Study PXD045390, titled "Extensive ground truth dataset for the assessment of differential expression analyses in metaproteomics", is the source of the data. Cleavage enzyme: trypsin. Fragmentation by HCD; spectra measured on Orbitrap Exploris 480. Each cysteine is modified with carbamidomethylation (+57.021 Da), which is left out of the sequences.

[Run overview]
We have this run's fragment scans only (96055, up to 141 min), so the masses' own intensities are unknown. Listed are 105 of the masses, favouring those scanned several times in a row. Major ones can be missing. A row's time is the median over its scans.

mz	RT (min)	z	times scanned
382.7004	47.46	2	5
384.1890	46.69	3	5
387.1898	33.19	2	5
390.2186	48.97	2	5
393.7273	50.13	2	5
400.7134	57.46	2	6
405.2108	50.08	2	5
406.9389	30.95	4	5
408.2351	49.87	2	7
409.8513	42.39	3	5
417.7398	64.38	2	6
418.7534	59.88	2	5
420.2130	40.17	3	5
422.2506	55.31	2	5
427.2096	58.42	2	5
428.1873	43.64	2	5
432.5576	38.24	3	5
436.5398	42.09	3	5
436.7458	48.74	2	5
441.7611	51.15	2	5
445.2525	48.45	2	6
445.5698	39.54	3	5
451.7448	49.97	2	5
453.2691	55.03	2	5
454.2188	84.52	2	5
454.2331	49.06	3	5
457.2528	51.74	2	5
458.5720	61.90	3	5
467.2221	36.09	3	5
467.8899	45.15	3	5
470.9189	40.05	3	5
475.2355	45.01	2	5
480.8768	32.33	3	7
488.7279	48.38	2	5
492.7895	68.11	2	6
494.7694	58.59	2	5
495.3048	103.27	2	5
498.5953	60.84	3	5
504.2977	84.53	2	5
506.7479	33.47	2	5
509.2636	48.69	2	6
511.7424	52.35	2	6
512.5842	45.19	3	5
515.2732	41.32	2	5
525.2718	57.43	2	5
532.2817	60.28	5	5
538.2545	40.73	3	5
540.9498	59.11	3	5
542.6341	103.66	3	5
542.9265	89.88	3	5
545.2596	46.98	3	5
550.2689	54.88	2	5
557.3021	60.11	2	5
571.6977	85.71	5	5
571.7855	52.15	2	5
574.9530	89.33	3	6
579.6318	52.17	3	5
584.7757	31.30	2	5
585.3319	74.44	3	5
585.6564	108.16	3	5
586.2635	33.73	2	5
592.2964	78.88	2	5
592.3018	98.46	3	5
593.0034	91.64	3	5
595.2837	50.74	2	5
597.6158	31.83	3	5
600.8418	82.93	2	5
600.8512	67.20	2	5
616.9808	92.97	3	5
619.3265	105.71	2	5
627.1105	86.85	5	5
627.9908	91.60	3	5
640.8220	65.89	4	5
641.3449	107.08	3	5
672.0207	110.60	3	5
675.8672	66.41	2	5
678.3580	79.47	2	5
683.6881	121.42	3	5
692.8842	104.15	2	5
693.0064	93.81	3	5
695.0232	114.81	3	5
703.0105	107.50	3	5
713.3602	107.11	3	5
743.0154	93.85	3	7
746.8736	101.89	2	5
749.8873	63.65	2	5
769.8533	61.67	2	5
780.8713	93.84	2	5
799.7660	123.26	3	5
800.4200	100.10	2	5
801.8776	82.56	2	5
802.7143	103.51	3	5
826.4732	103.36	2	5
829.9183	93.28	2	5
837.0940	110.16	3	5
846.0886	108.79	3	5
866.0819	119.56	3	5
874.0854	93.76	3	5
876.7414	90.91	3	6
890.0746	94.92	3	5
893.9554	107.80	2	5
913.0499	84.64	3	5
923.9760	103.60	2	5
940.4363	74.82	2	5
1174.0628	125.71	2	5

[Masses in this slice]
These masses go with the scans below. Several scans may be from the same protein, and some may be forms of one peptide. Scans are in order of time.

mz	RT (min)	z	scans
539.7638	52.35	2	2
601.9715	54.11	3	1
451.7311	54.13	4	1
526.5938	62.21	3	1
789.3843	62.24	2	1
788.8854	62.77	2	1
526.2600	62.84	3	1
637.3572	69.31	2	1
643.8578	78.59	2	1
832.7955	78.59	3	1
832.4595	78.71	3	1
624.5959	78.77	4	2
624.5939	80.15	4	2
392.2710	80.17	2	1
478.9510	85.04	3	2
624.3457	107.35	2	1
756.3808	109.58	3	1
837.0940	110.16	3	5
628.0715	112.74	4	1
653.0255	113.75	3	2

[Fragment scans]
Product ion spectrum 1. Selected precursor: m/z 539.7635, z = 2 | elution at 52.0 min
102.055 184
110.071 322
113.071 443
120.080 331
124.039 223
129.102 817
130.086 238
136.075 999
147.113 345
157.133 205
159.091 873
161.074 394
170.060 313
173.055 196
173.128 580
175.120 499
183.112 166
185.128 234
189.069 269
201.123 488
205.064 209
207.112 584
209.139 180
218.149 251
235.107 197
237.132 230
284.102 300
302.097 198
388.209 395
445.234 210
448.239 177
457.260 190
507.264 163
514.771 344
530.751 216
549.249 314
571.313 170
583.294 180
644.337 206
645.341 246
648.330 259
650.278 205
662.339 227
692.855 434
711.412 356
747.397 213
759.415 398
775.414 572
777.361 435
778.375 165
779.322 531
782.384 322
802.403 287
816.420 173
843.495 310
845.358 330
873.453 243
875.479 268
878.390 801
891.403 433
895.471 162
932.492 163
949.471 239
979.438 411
Sequences that fit:
  VTVEDCIDK, 0.85
Ions assigned:
y1: 147.113
y5: 650.278
y6: 779.322
y7: 878.390
y8: 979.438
b2: 201.123
y1-H2O: 129.102
y1-NH3: 130.086
b2-H2O: 183.112
a2: 173.128
parent-H2O++: 530.751
E immonium: 102.055

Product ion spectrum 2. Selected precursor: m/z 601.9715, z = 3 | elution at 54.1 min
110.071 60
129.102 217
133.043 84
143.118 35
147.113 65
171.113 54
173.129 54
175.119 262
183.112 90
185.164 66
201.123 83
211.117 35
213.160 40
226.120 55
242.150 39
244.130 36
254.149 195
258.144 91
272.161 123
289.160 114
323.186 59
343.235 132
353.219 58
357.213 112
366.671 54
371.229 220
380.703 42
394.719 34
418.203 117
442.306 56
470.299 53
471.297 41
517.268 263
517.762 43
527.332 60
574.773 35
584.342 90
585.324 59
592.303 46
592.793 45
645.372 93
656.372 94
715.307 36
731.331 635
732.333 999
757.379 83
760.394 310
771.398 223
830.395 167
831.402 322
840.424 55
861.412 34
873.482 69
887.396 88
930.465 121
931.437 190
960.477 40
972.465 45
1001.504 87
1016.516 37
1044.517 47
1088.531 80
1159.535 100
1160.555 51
Sequences that fit:
  ARVTVEDCIDKVENR, 0.99
Ions assigned:
y1: 175.119
y2: 289.160
y3: 418.203
y4: 517.268
y5: 645.372
y5++: 323.186
y6: 760.394
y6++: 380.703
y7: 873.482
y9++: 574.773
b5: 527.332
b6: 656.372
b7: 771.398
b8: 931.437
b9: 1044.517
b10: 1159.535
b2-NH3: 211.117
a9: 1016.516
int. IDK: 357.213
C(cam) immonium: 133.043
Probably mixed in: LSAVVPSEENR [z=2] - b2 201.123, b3 272.161, b4 371.229, b5 470.299, y6 731.331, y7 830.395

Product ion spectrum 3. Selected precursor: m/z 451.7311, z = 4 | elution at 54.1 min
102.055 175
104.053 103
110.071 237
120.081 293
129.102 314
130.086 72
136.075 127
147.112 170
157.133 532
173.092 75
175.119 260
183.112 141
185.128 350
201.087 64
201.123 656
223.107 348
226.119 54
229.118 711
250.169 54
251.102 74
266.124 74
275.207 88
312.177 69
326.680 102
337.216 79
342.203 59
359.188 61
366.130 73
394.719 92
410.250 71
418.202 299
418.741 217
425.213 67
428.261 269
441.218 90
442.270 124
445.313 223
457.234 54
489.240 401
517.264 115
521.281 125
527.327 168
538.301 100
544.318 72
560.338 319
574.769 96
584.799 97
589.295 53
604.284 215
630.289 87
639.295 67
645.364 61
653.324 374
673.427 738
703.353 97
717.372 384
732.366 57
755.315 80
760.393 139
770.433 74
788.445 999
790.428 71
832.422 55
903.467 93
Same neutral mass as scan 2, in a different charge state and at about the same time. Shared peaks include that scan's b5, y1, y3, y4, y5, y6 and y9++.
Sequences that fit:
  ARVTVEDCIDKVENR, 0.90
Ions assigned:
y1: 175.119
y3: 418.202
y4: 517.264
y5: 645.364
y6: 760.393
y9++: 574.769
y10++: 639.295
b4: 428.261
b5: 527.327
y10-H2O++: 630.289
b4-H2O: 410.250
E immonium: 102.055
Probably mixed in: LDLDGLKK [z=2] - y1 147.112, b2 229.118, y2 275.207, b3 342.203, y4 445.313, y5 560.338, y7 788.445

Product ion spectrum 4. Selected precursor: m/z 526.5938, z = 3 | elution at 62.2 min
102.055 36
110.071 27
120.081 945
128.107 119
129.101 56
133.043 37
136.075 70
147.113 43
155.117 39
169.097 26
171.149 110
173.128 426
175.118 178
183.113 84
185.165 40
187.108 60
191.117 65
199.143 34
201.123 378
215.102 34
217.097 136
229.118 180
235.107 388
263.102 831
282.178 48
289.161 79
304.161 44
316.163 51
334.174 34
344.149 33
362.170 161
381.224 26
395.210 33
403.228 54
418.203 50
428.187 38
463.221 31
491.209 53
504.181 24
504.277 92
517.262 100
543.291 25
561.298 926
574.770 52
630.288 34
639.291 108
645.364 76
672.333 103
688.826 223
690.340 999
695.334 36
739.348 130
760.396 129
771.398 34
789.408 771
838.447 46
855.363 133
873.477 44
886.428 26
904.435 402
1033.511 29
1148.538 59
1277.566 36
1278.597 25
Sequences that fit:
  VTVEDCIDKVENR picked at isotope +1, 0.99
Ions assigned:
y1: 175.118
y2: 289.161
y3: 418.203
y5: 645.364
y6: 760.396
y7: 873.477
y8: 1033.511
y8++: 517.262
y9: 1148.538
y9++: 574.770
y10: 1277.566
y10++: 639.291
y11++: 688.826
y12++: 739.348
b2: 201.123
y10-H2O++: 630.288
b2-H2O: 183.113
b3-H2O: 282.178
a2: 173.128
E immonium: 102.055
C(cam) immonium: 133.043

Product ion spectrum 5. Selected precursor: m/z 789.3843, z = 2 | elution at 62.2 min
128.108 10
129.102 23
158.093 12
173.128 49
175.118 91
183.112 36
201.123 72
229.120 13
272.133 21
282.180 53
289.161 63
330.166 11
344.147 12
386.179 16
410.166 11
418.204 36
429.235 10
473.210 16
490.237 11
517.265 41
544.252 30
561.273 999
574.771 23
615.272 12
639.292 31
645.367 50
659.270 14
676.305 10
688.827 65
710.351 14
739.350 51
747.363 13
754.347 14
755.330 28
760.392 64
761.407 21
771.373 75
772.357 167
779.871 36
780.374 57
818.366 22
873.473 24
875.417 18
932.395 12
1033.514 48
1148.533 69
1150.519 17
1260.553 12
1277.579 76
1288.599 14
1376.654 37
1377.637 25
Sequences that fit:
  VTVEDCIDKVENR picked at isotope +1, 0.99
Ions assigned:
y1: 175.118
y2: 289.161
y3: 418.204
y4: 517.265
y5: 645.367
y6: 760.392
y7: 873.473
y8: 1033.514
y9: 1148.533
y9++: 574.771
y10: 1277.579
y10++: 639.292
y11: 1376.654
y11++: 688.827
y12++: 739.350
b2: 201.123
b4: 429.235
b8: 932.395
b11: 1288.599
y1-NH3: 158.093
y2-NH3: 272.133
y10-NH3: 1260.553
b2-H2O: 183.112
b3-H2O: 282.180
a2: 173.128
parent-H2O++: 779.871
parent-NH3++: 780.374
int. TVE: 330.166
int. VED: 344.147

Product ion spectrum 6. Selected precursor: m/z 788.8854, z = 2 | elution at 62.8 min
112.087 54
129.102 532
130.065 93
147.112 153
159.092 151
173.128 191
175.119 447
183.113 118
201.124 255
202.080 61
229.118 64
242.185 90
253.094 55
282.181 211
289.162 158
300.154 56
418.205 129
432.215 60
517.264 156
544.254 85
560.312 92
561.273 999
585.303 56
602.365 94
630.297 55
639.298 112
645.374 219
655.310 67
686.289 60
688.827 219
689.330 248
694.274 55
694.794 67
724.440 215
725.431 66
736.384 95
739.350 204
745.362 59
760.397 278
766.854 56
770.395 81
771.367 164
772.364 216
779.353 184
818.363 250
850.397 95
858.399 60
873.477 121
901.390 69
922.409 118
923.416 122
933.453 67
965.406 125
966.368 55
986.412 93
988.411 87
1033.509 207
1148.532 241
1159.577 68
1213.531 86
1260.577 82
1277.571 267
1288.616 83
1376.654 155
Compared with scan 2, this peptide measures about 227.14 Da lighter. Shared peaks include scan 2's y1, y2, y3, y4, y5, y6 and y7. Shifted by that mass: that scan's b7 to 544.254 (b5 here).
Sequences that fit:
  VTVEDCIDKVENR, 0.99
Ions assigned:
y1: 175.119
y2: 289.162
y3: 418.205
y4: 517.264
y5: 645.374
y6: 760.397
y7: 873.477
y8: 1033.509
y9: 1148.532
y10: 1277.571
y10++: 639.298
y11: 1376.654
y11++: 688.827
y12++: 739.350
b2: 201.124
b5: 544.254
b10: 1159.577
b11: 1288.616
y10-NH3: 1260.577
y10-H2O++: 630.297
b2-H2O: 183.113
b3-H2O: 282.181
b6-H2O: 686.289
a2: 173.128
int. VE: 229.118
R-NH3 immonium: 112.087
y11++ M+1: 689.330

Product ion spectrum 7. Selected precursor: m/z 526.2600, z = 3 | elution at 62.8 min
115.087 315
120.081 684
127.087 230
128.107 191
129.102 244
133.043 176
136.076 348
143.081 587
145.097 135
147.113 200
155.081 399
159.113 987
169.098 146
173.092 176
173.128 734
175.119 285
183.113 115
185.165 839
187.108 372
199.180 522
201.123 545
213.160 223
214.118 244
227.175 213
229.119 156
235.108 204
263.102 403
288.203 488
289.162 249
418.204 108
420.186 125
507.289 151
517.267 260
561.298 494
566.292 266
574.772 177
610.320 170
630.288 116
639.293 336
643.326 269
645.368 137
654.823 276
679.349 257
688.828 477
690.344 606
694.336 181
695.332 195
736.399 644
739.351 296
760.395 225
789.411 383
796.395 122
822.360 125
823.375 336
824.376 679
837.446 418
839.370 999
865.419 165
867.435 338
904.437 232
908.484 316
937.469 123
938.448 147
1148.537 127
Same neutral mass as scan 6, at another charge and at about the same time. Recurring here: scan 6's y2, y3, y5, y6, y9, y10++, y11++ and y12++.
Sequences that fit:
  VTVEDCIDKVENR, 0.99
Ions assigned:
y1: 175.119
y2: 289.162
y3: 418.204
y5: 645.368
y6: 760.395
y9: 1148.537
y9++: 574.772
y10++: 639.293
y11++: 688.828
y12++: 739.351
b2: 201.123
y10-H2O++: 630.288
b2-H2O: 183.113
a2: 173.128
C(cam) immonium: 133.043

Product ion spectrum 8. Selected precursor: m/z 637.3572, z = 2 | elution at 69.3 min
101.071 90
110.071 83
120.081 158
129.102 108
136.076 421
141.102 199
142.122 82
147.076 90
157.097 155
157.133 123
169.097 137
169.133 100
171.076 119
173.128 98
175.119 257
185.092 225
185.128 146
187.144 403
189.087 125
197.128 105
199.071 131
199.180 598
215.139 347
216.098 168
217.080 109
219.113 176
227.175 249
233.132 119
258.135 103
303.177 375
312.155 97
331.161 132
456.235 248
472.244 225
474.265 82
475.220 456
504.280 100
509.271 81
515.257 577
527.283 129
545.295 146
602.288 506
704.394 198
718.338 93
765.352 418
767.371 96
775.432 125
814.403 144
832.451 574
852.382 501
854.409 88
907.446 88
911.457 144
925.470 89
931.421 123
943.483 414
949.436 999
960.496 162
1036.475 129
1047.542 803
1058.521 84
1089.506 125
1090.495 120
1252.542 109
Sequences that fit:
  LISQGASITIDR, 0.99
Ions assigned:
y1: 175.119
y4: 504.280
y6: 704.394
y7: 775.432
y8: 832.451
y10: 1047.542
b2: 227.175
y9-NH3: 943.483
y9-NH3++: 472.244
a2: 199.180
int. GAS: 216.098
Q immonium: 101.071
Probably mixed in: LTSTAAIDTSPSYSPDGAR [z=3] - b2 215.139, y3 303.177, y5 515.257, b6 545.295, y6 602.288, y7 765.352, y8 852.382, y9 949.436, y10 1036.475, y12 1252.542

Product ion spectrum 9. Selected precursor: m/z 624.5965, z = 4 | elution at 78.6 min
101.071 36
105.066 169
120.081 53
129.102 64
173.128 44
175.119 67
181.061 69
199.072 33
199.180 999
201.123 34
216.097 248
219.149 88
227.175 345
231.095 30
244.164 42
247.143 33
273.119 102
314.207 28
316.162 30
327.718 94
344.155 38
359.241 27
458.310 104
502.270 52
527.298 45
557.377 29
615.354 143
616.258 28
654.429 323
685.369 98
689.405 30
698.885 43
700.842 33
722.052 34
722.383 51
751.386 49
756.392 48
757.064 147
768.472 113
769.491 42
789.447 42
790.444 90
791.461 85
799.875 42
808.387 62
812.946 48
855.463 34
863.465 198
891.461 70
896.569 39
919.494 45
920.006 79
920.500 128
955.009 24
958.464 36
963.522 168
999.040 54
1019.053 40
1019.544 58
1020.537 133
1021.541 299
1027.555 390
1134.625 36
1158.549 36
Sequences that fit:
  LISQGASITIDRDNDKNPVVALR, 0.99
Ions assigned:
y1: 175.119
y3: 359.241
y4: 458.310
y5: 557.377
y6: 654.429
y6++: 327.718
y7: 768.472
y8: 896.569
y12++: 698.885
y13++: 756.392
y14++: 812.946
y15++: 863.465
y16++: 920.006
y17++: 963.522
y18++: 999.040
y19++: 1027.555
y19+++: 685.369
y21+++: 757.064
b2: 227.175
b3: 314.207
y17-NH3++: 955.009
a2: 199.180
int. IS-CO: 173.128
int. IS: 201.123
int. SQ: 216.097
int. SQG: 273.119
int. SQGA: 344.155
Q immonium: 101.071
y16++ M+1: 920.500

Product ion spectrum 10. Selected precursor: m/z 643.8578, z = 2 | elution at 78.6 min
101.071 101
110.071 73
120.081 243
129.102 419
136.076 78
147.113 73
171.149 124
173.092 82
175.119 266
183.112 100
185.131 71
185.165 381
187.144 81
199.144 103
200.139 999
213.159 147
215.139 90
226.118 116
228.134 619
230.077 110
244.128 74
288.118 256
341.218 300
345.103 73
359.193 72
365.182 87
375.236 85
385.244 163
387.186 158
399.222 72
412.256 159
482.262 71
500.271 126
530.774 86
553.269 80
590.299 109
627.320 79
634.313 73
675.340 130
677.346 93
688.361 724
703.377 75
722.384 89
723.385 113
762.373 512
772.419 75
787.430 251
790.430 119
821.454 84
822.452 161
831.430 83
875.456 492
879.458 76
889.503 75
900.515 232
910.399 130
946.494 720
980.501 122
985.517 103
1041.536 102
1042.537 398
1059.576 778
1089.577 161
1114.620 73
Sequences that fit:
  NILALSNEAVSR, 0.99
Ions assigned:
y1: 175.119
y6: 675.340
y7: 762.373
y8: 875.456
y9: 946.494
y10: 1059.576
b2: 228.134
b3: 341.218
b4: 412.256
a2: 200.139
int. LALS: 385.244
int. EAVS: 387.186
Probably mixed in: VVAEVLSSDIAGK [z=2] - y1 147.113, b2 199.144, b4 399.222, y7 677.346, y8 790.430, y9 889.503, y11 1089.577

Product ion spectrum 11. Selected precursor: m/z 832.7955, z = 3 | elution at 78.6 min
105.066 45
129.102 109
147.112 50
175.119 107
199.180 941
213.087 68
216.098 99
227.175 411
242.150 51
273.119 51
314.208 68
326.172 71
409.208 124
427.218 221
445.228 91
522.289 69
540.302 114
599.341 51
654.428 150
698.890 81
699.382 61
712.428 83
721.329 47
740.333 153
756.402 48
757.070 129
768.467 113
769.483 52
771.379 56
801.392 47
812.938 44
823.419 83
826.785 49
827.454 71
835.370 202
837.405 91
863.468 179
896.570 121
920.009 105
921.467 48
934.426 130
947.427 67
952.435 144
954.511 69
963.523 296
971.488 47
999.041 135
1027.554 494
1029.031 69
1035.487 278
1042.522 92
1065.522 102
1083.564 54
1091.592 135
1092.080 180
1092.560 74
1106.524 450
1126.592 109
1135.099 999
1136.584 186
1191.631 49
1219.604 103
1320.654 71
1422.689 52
Sequences that fit:
  LISQGASITIDRDNDKNPVVALR picked at isotope +1, 0.99
Ions assigned:
y1: 175.119
y6: 654.428
y7: 768.467
y8: 896.570
y12++: 698.890
y13++: 756.402
y14++: 812.938
y15++: 863.468
y16++: 920.009
y17++: 963.523
y18++: 999.041
y19++: 1027.554
y20++: 1091.592
y21++: 1135.099
y21+++: 757.070
y22++: 1191.631
b2: 227.175
b3: 314.208
b17++: 921.467
y17-H2O++: 954.511
y21-NH3++: 1126.592
a2: 199.180
parent-NH3+++: 826.785
int. SQ: 216.098
int. SQG: 273.119

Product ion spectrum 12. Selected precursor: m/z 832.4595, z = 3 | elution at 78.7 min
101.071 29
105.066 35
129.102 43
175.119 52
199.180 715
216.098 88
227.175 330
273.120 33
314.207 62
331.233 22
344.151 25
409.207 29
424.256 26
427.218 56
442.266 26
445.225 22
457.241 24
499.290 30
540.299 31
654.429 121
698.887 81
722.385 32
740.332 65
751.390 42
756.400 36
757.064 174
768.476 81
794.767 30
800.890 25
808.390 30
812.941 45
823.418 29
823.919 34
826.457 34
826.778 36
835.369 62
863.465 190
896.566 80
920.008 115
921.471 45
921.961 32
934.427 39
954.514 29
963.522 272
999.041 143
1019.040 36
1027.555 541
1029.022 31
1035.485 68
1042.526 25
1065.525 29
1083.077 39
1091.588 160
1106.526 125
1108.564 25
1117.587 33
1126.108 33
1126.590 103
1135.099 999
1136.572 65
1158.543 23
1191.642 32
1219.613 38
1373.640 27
Same neutral mass as scan 9, at another charge and at about the same time. Shared peaks include scan 9's y13++, y14++, y15++, y16++, y17++, y18++, y19++ and y21+++.
Sequences that fit:
  LISQGASITIDRDNDKNPVVALR, 0.99
Ions assigned:
y1: 175.119
y6: 654.429
y7: 768.476
y8: 896.566
y12++: 698.887
y13++: 756.400
y14++: 812.941
y15++: 863.465
y16++: 920.008
y17++: 963.522
y18++: 999.041
y19++: 1027.555
y20++: 1091.588
y21++: 1135.099
y21+++: 757.064
y22++: 1191.642
y22+++: 794.767
b2: 227.175
b3: 314.207
b4: 442.266
b5: 499.290
b17++: 921.471
y17-H2O++: 954.514
y19-NH3++: 1019.040
y20-NH3++: 1083.077
y21-NH3++: 1126.590
b4-H2O: 424.256
a2: 199.180
parent-H2O+++: 826.457
parent-NH3+++: 826.778
int. SQ: 216.098
int. SQG: 273.120
Q immonium: 101.071

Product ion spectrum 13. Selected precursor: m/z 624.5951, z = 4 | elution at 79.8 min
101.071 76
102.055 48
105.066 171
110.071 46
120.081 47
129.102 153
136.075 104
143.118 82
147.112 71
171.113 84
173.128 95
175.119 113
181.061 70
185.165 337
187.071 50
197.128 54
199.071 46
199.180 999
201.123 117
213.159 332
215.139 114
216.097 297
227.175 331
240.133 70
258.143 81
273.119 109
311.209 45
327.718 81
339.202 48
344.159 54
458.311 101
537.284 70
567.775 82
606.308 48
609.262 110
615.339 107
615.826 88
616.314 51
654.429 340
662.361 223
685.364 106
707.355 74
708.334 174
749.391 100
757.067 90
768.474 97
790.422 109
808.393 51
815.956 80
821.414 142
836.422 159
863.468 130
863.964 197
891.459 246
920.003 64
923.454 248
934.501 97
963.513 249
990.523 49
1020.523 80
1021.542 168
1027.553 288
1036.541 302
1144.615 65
The same neutral mass as scan 12, at another charge. Recurring here: that scan's y1, y6, y7, y15++, y16++, y17++, y19++ and y21+++.
Sequences that fit:
  LISQGASITIDRDNDKNPVVALR, 0.90
Ions assigned:
y1: 175.119
y4: 458.311
y6: 654.429
y6++: 327.718
y7: 768.474
y15++: 863.468
y16++: 920.003
y17++: 963.513
y19++: 1027.553
y19+++: 685.364
y21+++: 757.067
b2: 227.175
y18-NH3++: 990.523
a2: 199.180
int. GAS: 216.097
int. SQG: 273.119
int. SQGA: 344.159
Q immonium: 101.071
y15++ M+1: 863.964
Probably mixed in: LVLSSSPGGYLR [z=2] - b2 213.159, y6 662.361, y7 749.391, y8 836.422, y9 923.454, y10 1036.541

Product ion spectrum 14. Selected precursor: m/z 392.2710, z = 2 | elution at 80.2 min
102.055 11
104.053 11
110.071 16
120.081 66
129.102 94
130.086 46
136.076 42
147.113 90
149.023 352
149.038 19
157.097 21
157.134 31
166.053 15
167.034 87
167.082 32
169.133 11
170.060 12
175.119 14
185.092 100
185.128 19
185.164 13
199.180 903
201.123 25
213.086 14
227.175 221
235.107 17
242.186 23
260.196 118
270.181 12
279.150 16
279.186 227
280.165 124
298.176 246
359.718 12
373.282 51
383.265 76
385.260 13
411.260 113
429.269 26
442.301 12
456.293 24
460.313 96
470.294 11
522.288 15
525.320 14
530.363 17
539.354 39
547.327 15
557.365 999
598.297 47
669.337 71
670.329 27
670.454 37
Sequences that fit:
  LLPSILK, 0.90
Ions assigned:
y1: 147.113
y2: 260.196
y3: 373.282
y4: 460.313
y5: 557.365
y5++: 279.186
y6: 670.454
b2: 227.175
b4: 411.260
y1-H2O: 129.102
y1-NH3: 130.086
y2-H2O: 242.186
y4-H2O: 442.301
y5-H2O: 539.354
y5-H2O++: 270.181
a2: 199.180
parent-H2O++: 383.265
int. PS-CO: 157.097
int. PS-H2O: 167.082
int. PS: 185.092
int. SI: 201.123
int. LPS-H2O: 280.165
int. LPS: 298.176

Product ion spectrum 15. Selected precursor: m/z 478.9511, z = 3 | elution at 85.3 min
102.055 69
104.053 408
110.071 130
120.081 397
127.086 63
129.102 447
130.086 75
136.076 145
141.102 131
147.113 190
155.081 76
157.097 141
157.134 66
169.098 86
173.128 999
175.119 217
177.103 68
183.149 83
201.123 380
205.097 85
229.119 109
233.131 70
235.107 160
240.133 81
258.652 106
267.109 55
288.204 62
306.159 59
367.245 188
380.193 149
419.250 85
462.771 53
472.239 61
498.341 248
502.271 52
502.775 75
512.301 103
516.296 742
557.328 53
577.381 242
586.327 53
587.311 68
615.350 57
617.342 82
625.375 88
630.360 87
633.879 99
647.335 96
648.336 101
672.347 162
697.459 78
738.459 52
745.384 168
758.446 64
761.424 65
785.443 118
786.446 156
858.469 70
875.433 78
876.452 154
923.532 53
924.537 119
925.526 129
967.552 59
Sequences that fit:
  RPIPLLDNEVLR, 0.90
Ions assigned:
y1: 175.119
y2: 288.204
y5: 630.360
y6: 745.384
y7: 858.469
b3: 367.245
b5: 577.381
E immonium: 102.055
Probably mixed in: SIVEKDIMPLMR [z=3] - b2 201.123, y2 306.159, y4 516.296, b5 557.328, y5 647.335, b7 785.443

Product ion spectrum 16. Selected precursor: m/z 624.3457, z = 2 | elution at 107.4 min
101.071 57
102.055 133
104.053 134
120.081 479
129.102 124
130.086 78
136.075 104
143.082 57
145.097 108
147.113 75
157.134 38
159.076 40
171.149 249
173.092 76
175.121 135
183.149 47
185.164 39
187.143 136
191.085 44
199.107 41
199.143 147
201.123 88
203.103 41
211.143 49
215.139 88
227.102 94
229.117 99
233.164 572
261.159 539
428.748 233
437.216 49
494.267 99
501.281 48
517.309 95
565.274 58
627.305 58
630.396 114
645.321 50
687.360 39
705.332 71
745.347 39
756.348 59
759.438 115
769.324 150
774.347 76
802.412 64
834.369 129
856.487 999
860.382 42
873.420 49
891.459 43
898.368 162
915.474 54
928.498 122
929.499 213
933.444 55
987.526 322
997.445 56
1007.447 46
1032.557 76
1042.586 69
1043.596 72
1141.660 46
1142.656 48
Sequences that fit:
  FIMPELSGVVR, 0.90
Ions assigned:
y1: 175.121
y5: 517.309
y6: 630.396
y7: 759.438
y8: 856.487
y8++: 428.748
y9: 987.526
y9++: 494.267
b2: 261.159
a2: 233.164
int. VV-CO: 171.149
int. PE-CO: 199.107
int. VV: 199.143
int. LS: 201.123
int. PE: 227.102
E immonium: 102.055
M immonium: 104.053
F immonium: 120.081
Probably mixed in: TAETELEVVEGM(+15.99)QFDR [z=3] - b2 173.092, y3 437.216, y4 565.274, y6 769.324, b7 774.347, b8 873.420, y7 898.368, y8 997.445

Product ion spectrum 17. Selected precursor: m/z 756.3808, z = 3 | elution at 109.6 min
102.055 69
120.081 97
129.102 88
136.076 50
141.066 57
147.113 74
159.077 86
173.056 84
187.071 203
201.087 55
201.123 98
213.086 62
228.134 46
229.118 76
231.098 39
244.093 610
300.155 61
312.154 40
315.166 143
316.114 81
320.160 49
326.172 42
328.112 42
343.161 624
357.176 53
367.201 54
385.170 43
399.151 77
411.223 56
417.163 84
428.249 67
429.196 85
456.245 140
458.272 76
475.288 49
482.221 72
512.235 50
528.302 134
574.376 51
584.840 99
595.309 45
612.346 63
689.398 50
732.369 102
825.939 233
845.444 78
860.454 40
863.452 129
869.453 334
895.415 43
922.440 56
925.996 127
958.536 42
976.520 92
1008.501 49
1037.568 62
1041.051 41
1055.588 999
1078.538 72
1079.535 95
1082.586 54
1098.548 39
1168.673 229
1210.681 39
Sequences that fit:
  ADETLSPDDLKEDLIHSLQK, 0.99
Ions assigned:
y1: 147.113
y4: 475.288
y5: 612.346
y9: 1082.586
y10: 1210.681
y14++: 825.939
y15++: 869.453
y16++: 925.996
y17++: 976.520
y18++: 1041.051
y19++: 1098.548
b2: 187.071
b3: 316.114
b4: 417.163
y1-H2O: 129.102
y15-H2O++: 860.454
b4-H2O: 399.151
b5-H2O: 512.235
a2: 159.077
int. PDD: 328.112
E immonium: 102.055

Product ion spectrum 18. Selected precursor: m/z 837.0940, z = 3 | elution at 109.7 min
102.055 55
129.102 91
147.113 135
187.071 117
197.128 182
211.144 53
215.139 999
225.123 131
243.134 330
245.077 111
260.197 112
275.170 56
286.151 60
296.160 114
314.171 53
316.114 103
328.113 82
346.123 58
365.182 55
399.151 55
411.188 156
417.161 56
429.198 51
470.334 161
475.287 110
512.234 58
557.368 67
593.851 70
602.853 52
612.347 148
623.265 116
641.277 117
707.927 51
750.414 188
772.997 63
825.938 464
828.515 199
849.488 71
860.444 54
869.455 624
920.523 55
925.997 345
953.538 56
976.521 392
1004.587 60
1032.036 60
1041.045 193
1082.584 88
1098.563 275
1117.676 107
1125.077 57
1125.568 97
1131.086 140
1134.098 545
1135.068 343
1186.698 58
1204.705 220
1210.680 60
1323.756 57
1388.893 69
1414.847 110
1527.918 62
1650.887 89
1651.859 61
Against scan 17, the neutral mass is about 242.14 Da heavier. Shared peaks include scan 17's y9, y10, y14++, y15++, y16++, y17++, y18++ and y19++.
Sequences that fit:
  EIADETLSPDDLKEDLIHSLQK, 0.99
Ions assigned:
y1: 147.113
y2: 275.170
y4: 475.287
y5: 612.347
y8: 953.538
y9: 1082.584
y10: 1210.680
y11: 1323.756
y14++: 825.938
y15++: 869.455
y16++: 925.997
y17++: 976.521
y18++: 1041.045
y19++: 1098.563
b2: 243.134
b3: 314.171
b4: 429.198
y1-H2O: 129.102
y15-H2O++: 860.444
y18-H2O++: 1032.036
y20-H2O++: 1125.077
y20-NH3++: 1125.568
b2-H2O: 225.123
b3-H2O: 296.160
b4-H2O: 411.188
b6-H2O: 641.277
a1: 102.055
a2: 215.139
int. AD: 187.071
int. DE: 245.077
int. ADE: 316.114
int. PDD: 328.113
int. DET: 346.123
int. ADET: 417.161
Probably mixed in: ERPQVPILALSPIIK [z=2] - y2 260.197, b2 286.151, y4 470.334, y5 557.368, b9 1004.587, b10 1117.676, b11 1204.705, y13 1388.893, b13 1414.847, b14 1527.918

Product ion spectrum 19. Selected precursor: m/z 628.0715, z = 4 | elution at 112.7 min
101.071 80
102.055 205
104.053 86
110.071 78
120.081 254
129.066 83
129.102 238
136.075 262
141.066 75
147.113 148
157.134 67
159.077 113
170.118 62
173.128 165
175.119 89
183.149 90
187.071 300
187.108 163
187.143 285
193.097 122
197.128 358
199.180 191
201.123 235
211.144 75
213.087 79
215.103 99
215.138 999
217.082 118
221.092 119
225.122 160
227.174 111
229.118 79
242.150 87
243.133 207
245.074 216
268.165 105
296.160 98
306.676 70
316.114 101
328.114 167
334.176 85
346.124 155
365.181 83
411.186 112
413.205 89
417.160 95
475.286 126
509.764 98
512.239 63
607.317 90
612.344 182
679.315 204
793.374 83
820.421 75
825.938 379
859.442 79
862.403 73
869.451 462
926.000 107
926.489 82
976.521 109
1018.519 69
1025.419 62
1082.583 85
The same neutral mass as scan 18, at another charge, but 3 min later. Shared peaks include scan 18's y1, y4, y5, y9, y14++, y15++, y16++ and y17++.
Sequences that fit:
  EIADETLSPDDLKEDLIHSLQK, 0.90
Ions assigned:
y1: 147.113
y4: 475.286
y5: 612.344
y5++: 306.676
y9: 1082.583
y14++: 825.938
y15++: 869.451
y16++: 926.000
y17++: 976.521
b2: 243.133
y1-H2O: 129.102
b2-H2O: 225.122
b3-H2O: 296.160
b4-H2O: 411.186
a1: 102.055
a2: 215.138
int. ADE: 316.114
int. PDD: 328.114
int. DET: 346.124
int. LSPD: 413.205
int. ADET: 417.160
Q immonium: 101.071
H immonium: 110.071

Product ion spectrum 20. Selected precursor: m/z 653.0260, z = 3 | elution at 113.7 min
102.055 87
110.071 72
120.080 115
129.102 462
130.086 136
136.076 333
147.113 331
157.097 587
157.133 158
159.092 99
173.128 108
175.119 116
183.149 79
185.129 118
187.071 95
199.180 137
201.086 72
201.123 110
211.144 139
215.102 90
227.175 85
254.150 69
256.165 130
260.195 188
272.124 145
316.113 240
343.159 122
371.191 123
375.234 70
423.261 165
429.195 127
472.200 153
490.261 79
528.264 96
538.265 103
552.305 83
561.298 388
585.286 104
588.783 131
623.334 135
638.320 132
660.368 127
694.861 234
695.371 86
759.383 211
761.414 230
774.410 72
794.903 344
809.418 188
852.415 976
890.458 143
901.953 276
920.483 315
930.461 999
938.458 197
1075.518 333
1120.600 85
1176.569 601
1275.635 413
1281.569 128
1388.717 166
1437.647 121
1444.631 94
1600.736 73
Sequences that fit:
  LLTASQVSGPIETVADSIR, 0.90
Ions assigned:
y1: 175.119
y3: 375.234
y4: 490.261
y5: 561.298
y6: 660.368
y7: 761.414
y8: 890.458
b2: 227.175
a2: 199.180
E immonium: 102.055
Probably mixed in: VGVDAEIVTHEWAEYLK [z=3] - y1 147.113, b2 157.097, b3 256.165, y2 260.195, b4 371.191, y3 423.261, y4 552.305, y6 809.418, y7 938.458, y8 1075.518, y9 1176.569, y10 1275.635, y11 1388.717

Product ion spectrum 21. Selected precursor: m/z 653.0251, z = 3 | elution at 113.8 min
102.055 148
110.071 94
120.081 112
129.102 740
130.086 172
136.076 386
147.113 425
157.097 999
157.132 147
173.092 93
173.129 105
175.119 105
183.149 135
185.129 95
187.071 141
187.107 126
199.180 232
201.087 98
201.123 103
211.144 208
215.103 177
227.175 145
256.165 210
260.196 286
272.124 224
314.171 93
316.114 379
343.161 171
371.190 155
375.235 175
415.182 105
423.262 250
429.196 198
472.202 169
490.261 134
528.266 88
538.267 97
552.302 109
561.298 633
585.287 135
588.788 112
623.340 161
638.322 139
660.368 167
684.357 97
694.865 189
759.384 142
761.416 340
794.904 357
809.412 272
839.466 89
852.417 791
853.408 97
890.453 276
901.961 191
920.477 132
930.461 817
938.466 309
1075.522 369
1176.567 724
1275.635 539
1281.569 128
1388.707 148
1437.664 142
Same precursor as scan 20 and at about the same time. The peaks in common include scan 20's b2, y1, y3, y4, y5, y6, y7 and y8.
Sequences that fit:
  LLTASQVSGPIETVADSIR, 0.90
Ions assigned:
y1: 175.119
y3: 375.235
y4: 490.261
y5: 561.298
y6: 660.368
y7: 761.416
y8: 890.453
b2: 227.175
b9-H2O: 839.466
a2: 199.180
E immonium: 102.055
Probably mixed in: VGVDAEIVTHEWAEYLK [z=3] - y1 147.113, b2 157.097, b3 256.165, y2 260.196, b4 371.190, y3 423.262, y4 552.302, y5 623.340, b7 684.357, y7 938.466, y8 1075.522, y9 1176.567, y10 1275.635

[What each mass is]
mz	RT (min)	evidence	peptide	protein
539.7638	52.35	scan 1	VTVEDCIDK	rpoZ
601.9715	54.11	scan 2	ARVTVEDCIDKVENR	rpoZ
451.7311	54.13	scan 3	ARVTVEDCIDKVENR	rpoZ
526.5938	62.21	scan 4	VTVEDCIDKVENR picked at isotope +1	rpoZ
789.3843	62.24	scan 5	VTVEDCIDKVENR picked at isotope +1	rpoZ
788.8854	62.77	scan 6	VTVEDCIDKVENR	rpoZ
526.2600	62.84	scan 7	VTVEDCIDKVENR	rpoZ
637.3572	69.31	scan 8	LISQGASITIDR	rpoZ
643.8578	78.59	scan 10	NILALSNEAVSR	HTH-type transcriptional regulator TtuA (Q1MFE5)
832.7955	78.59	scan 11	LISQGASITIDRDNDKNPVVALR picked at isotope +1	rpoZ
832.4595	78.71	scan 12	LISQGASITIDRDNDKNPVVALR	rpoZ
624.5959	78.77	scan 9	LISQGASITIDRDNDKNPVVALR	rpoZ
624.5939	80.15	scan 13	LISQGASITIDRDNDKNPVVALR	rpoZ
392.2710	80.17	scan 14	LLPSILK	HTH-type transcriptional regulator TtuA (Q1MFE5)
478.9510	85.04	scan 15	RPIPLLDNEVLR	HTH-type transcriptional regulator TtuA (Q1MFE5)
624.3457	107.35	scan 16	FIMPELSGVVR	HTH-type transcriptional regulator TtuA (Q1MFE5)
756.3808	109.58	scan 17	ADETLSPDDLKEDLIHSLQK	rpoZ
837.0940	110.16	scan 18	EIADETLSPDDLKEDLIHSLQK	rpoZ
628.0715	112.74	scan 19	EIADETLSPDDLKEDLIHSLQK	rpoZ
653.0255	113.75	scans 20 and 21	LLTASQVSGPIETVADSIR	HTH-type transcriptional regulator TtuA (Q1MFE5)

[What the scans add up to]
- Scans 1, 2, 3, 4, 5, 6, 7, 8, 9, 11, 12, 13, 17, 18 and 19: 7 peptides of DNA-directed RNA polymerase subunit omega (rpoZ, Q1MJ60, Rhizobium johnstonii). These scans cover residues 2-16 and 29-73 of its 134 residues.
- Scans 10, 14, 15, 16, 20 and 21: 5 peptides of HTH-type transcriptional regulator TtuA (RL2839, Q1MFE5, Rhizobium johnstonii). These scans cover residues 21-32, 95-117, 128-134 and 283-301 of its 313 residues.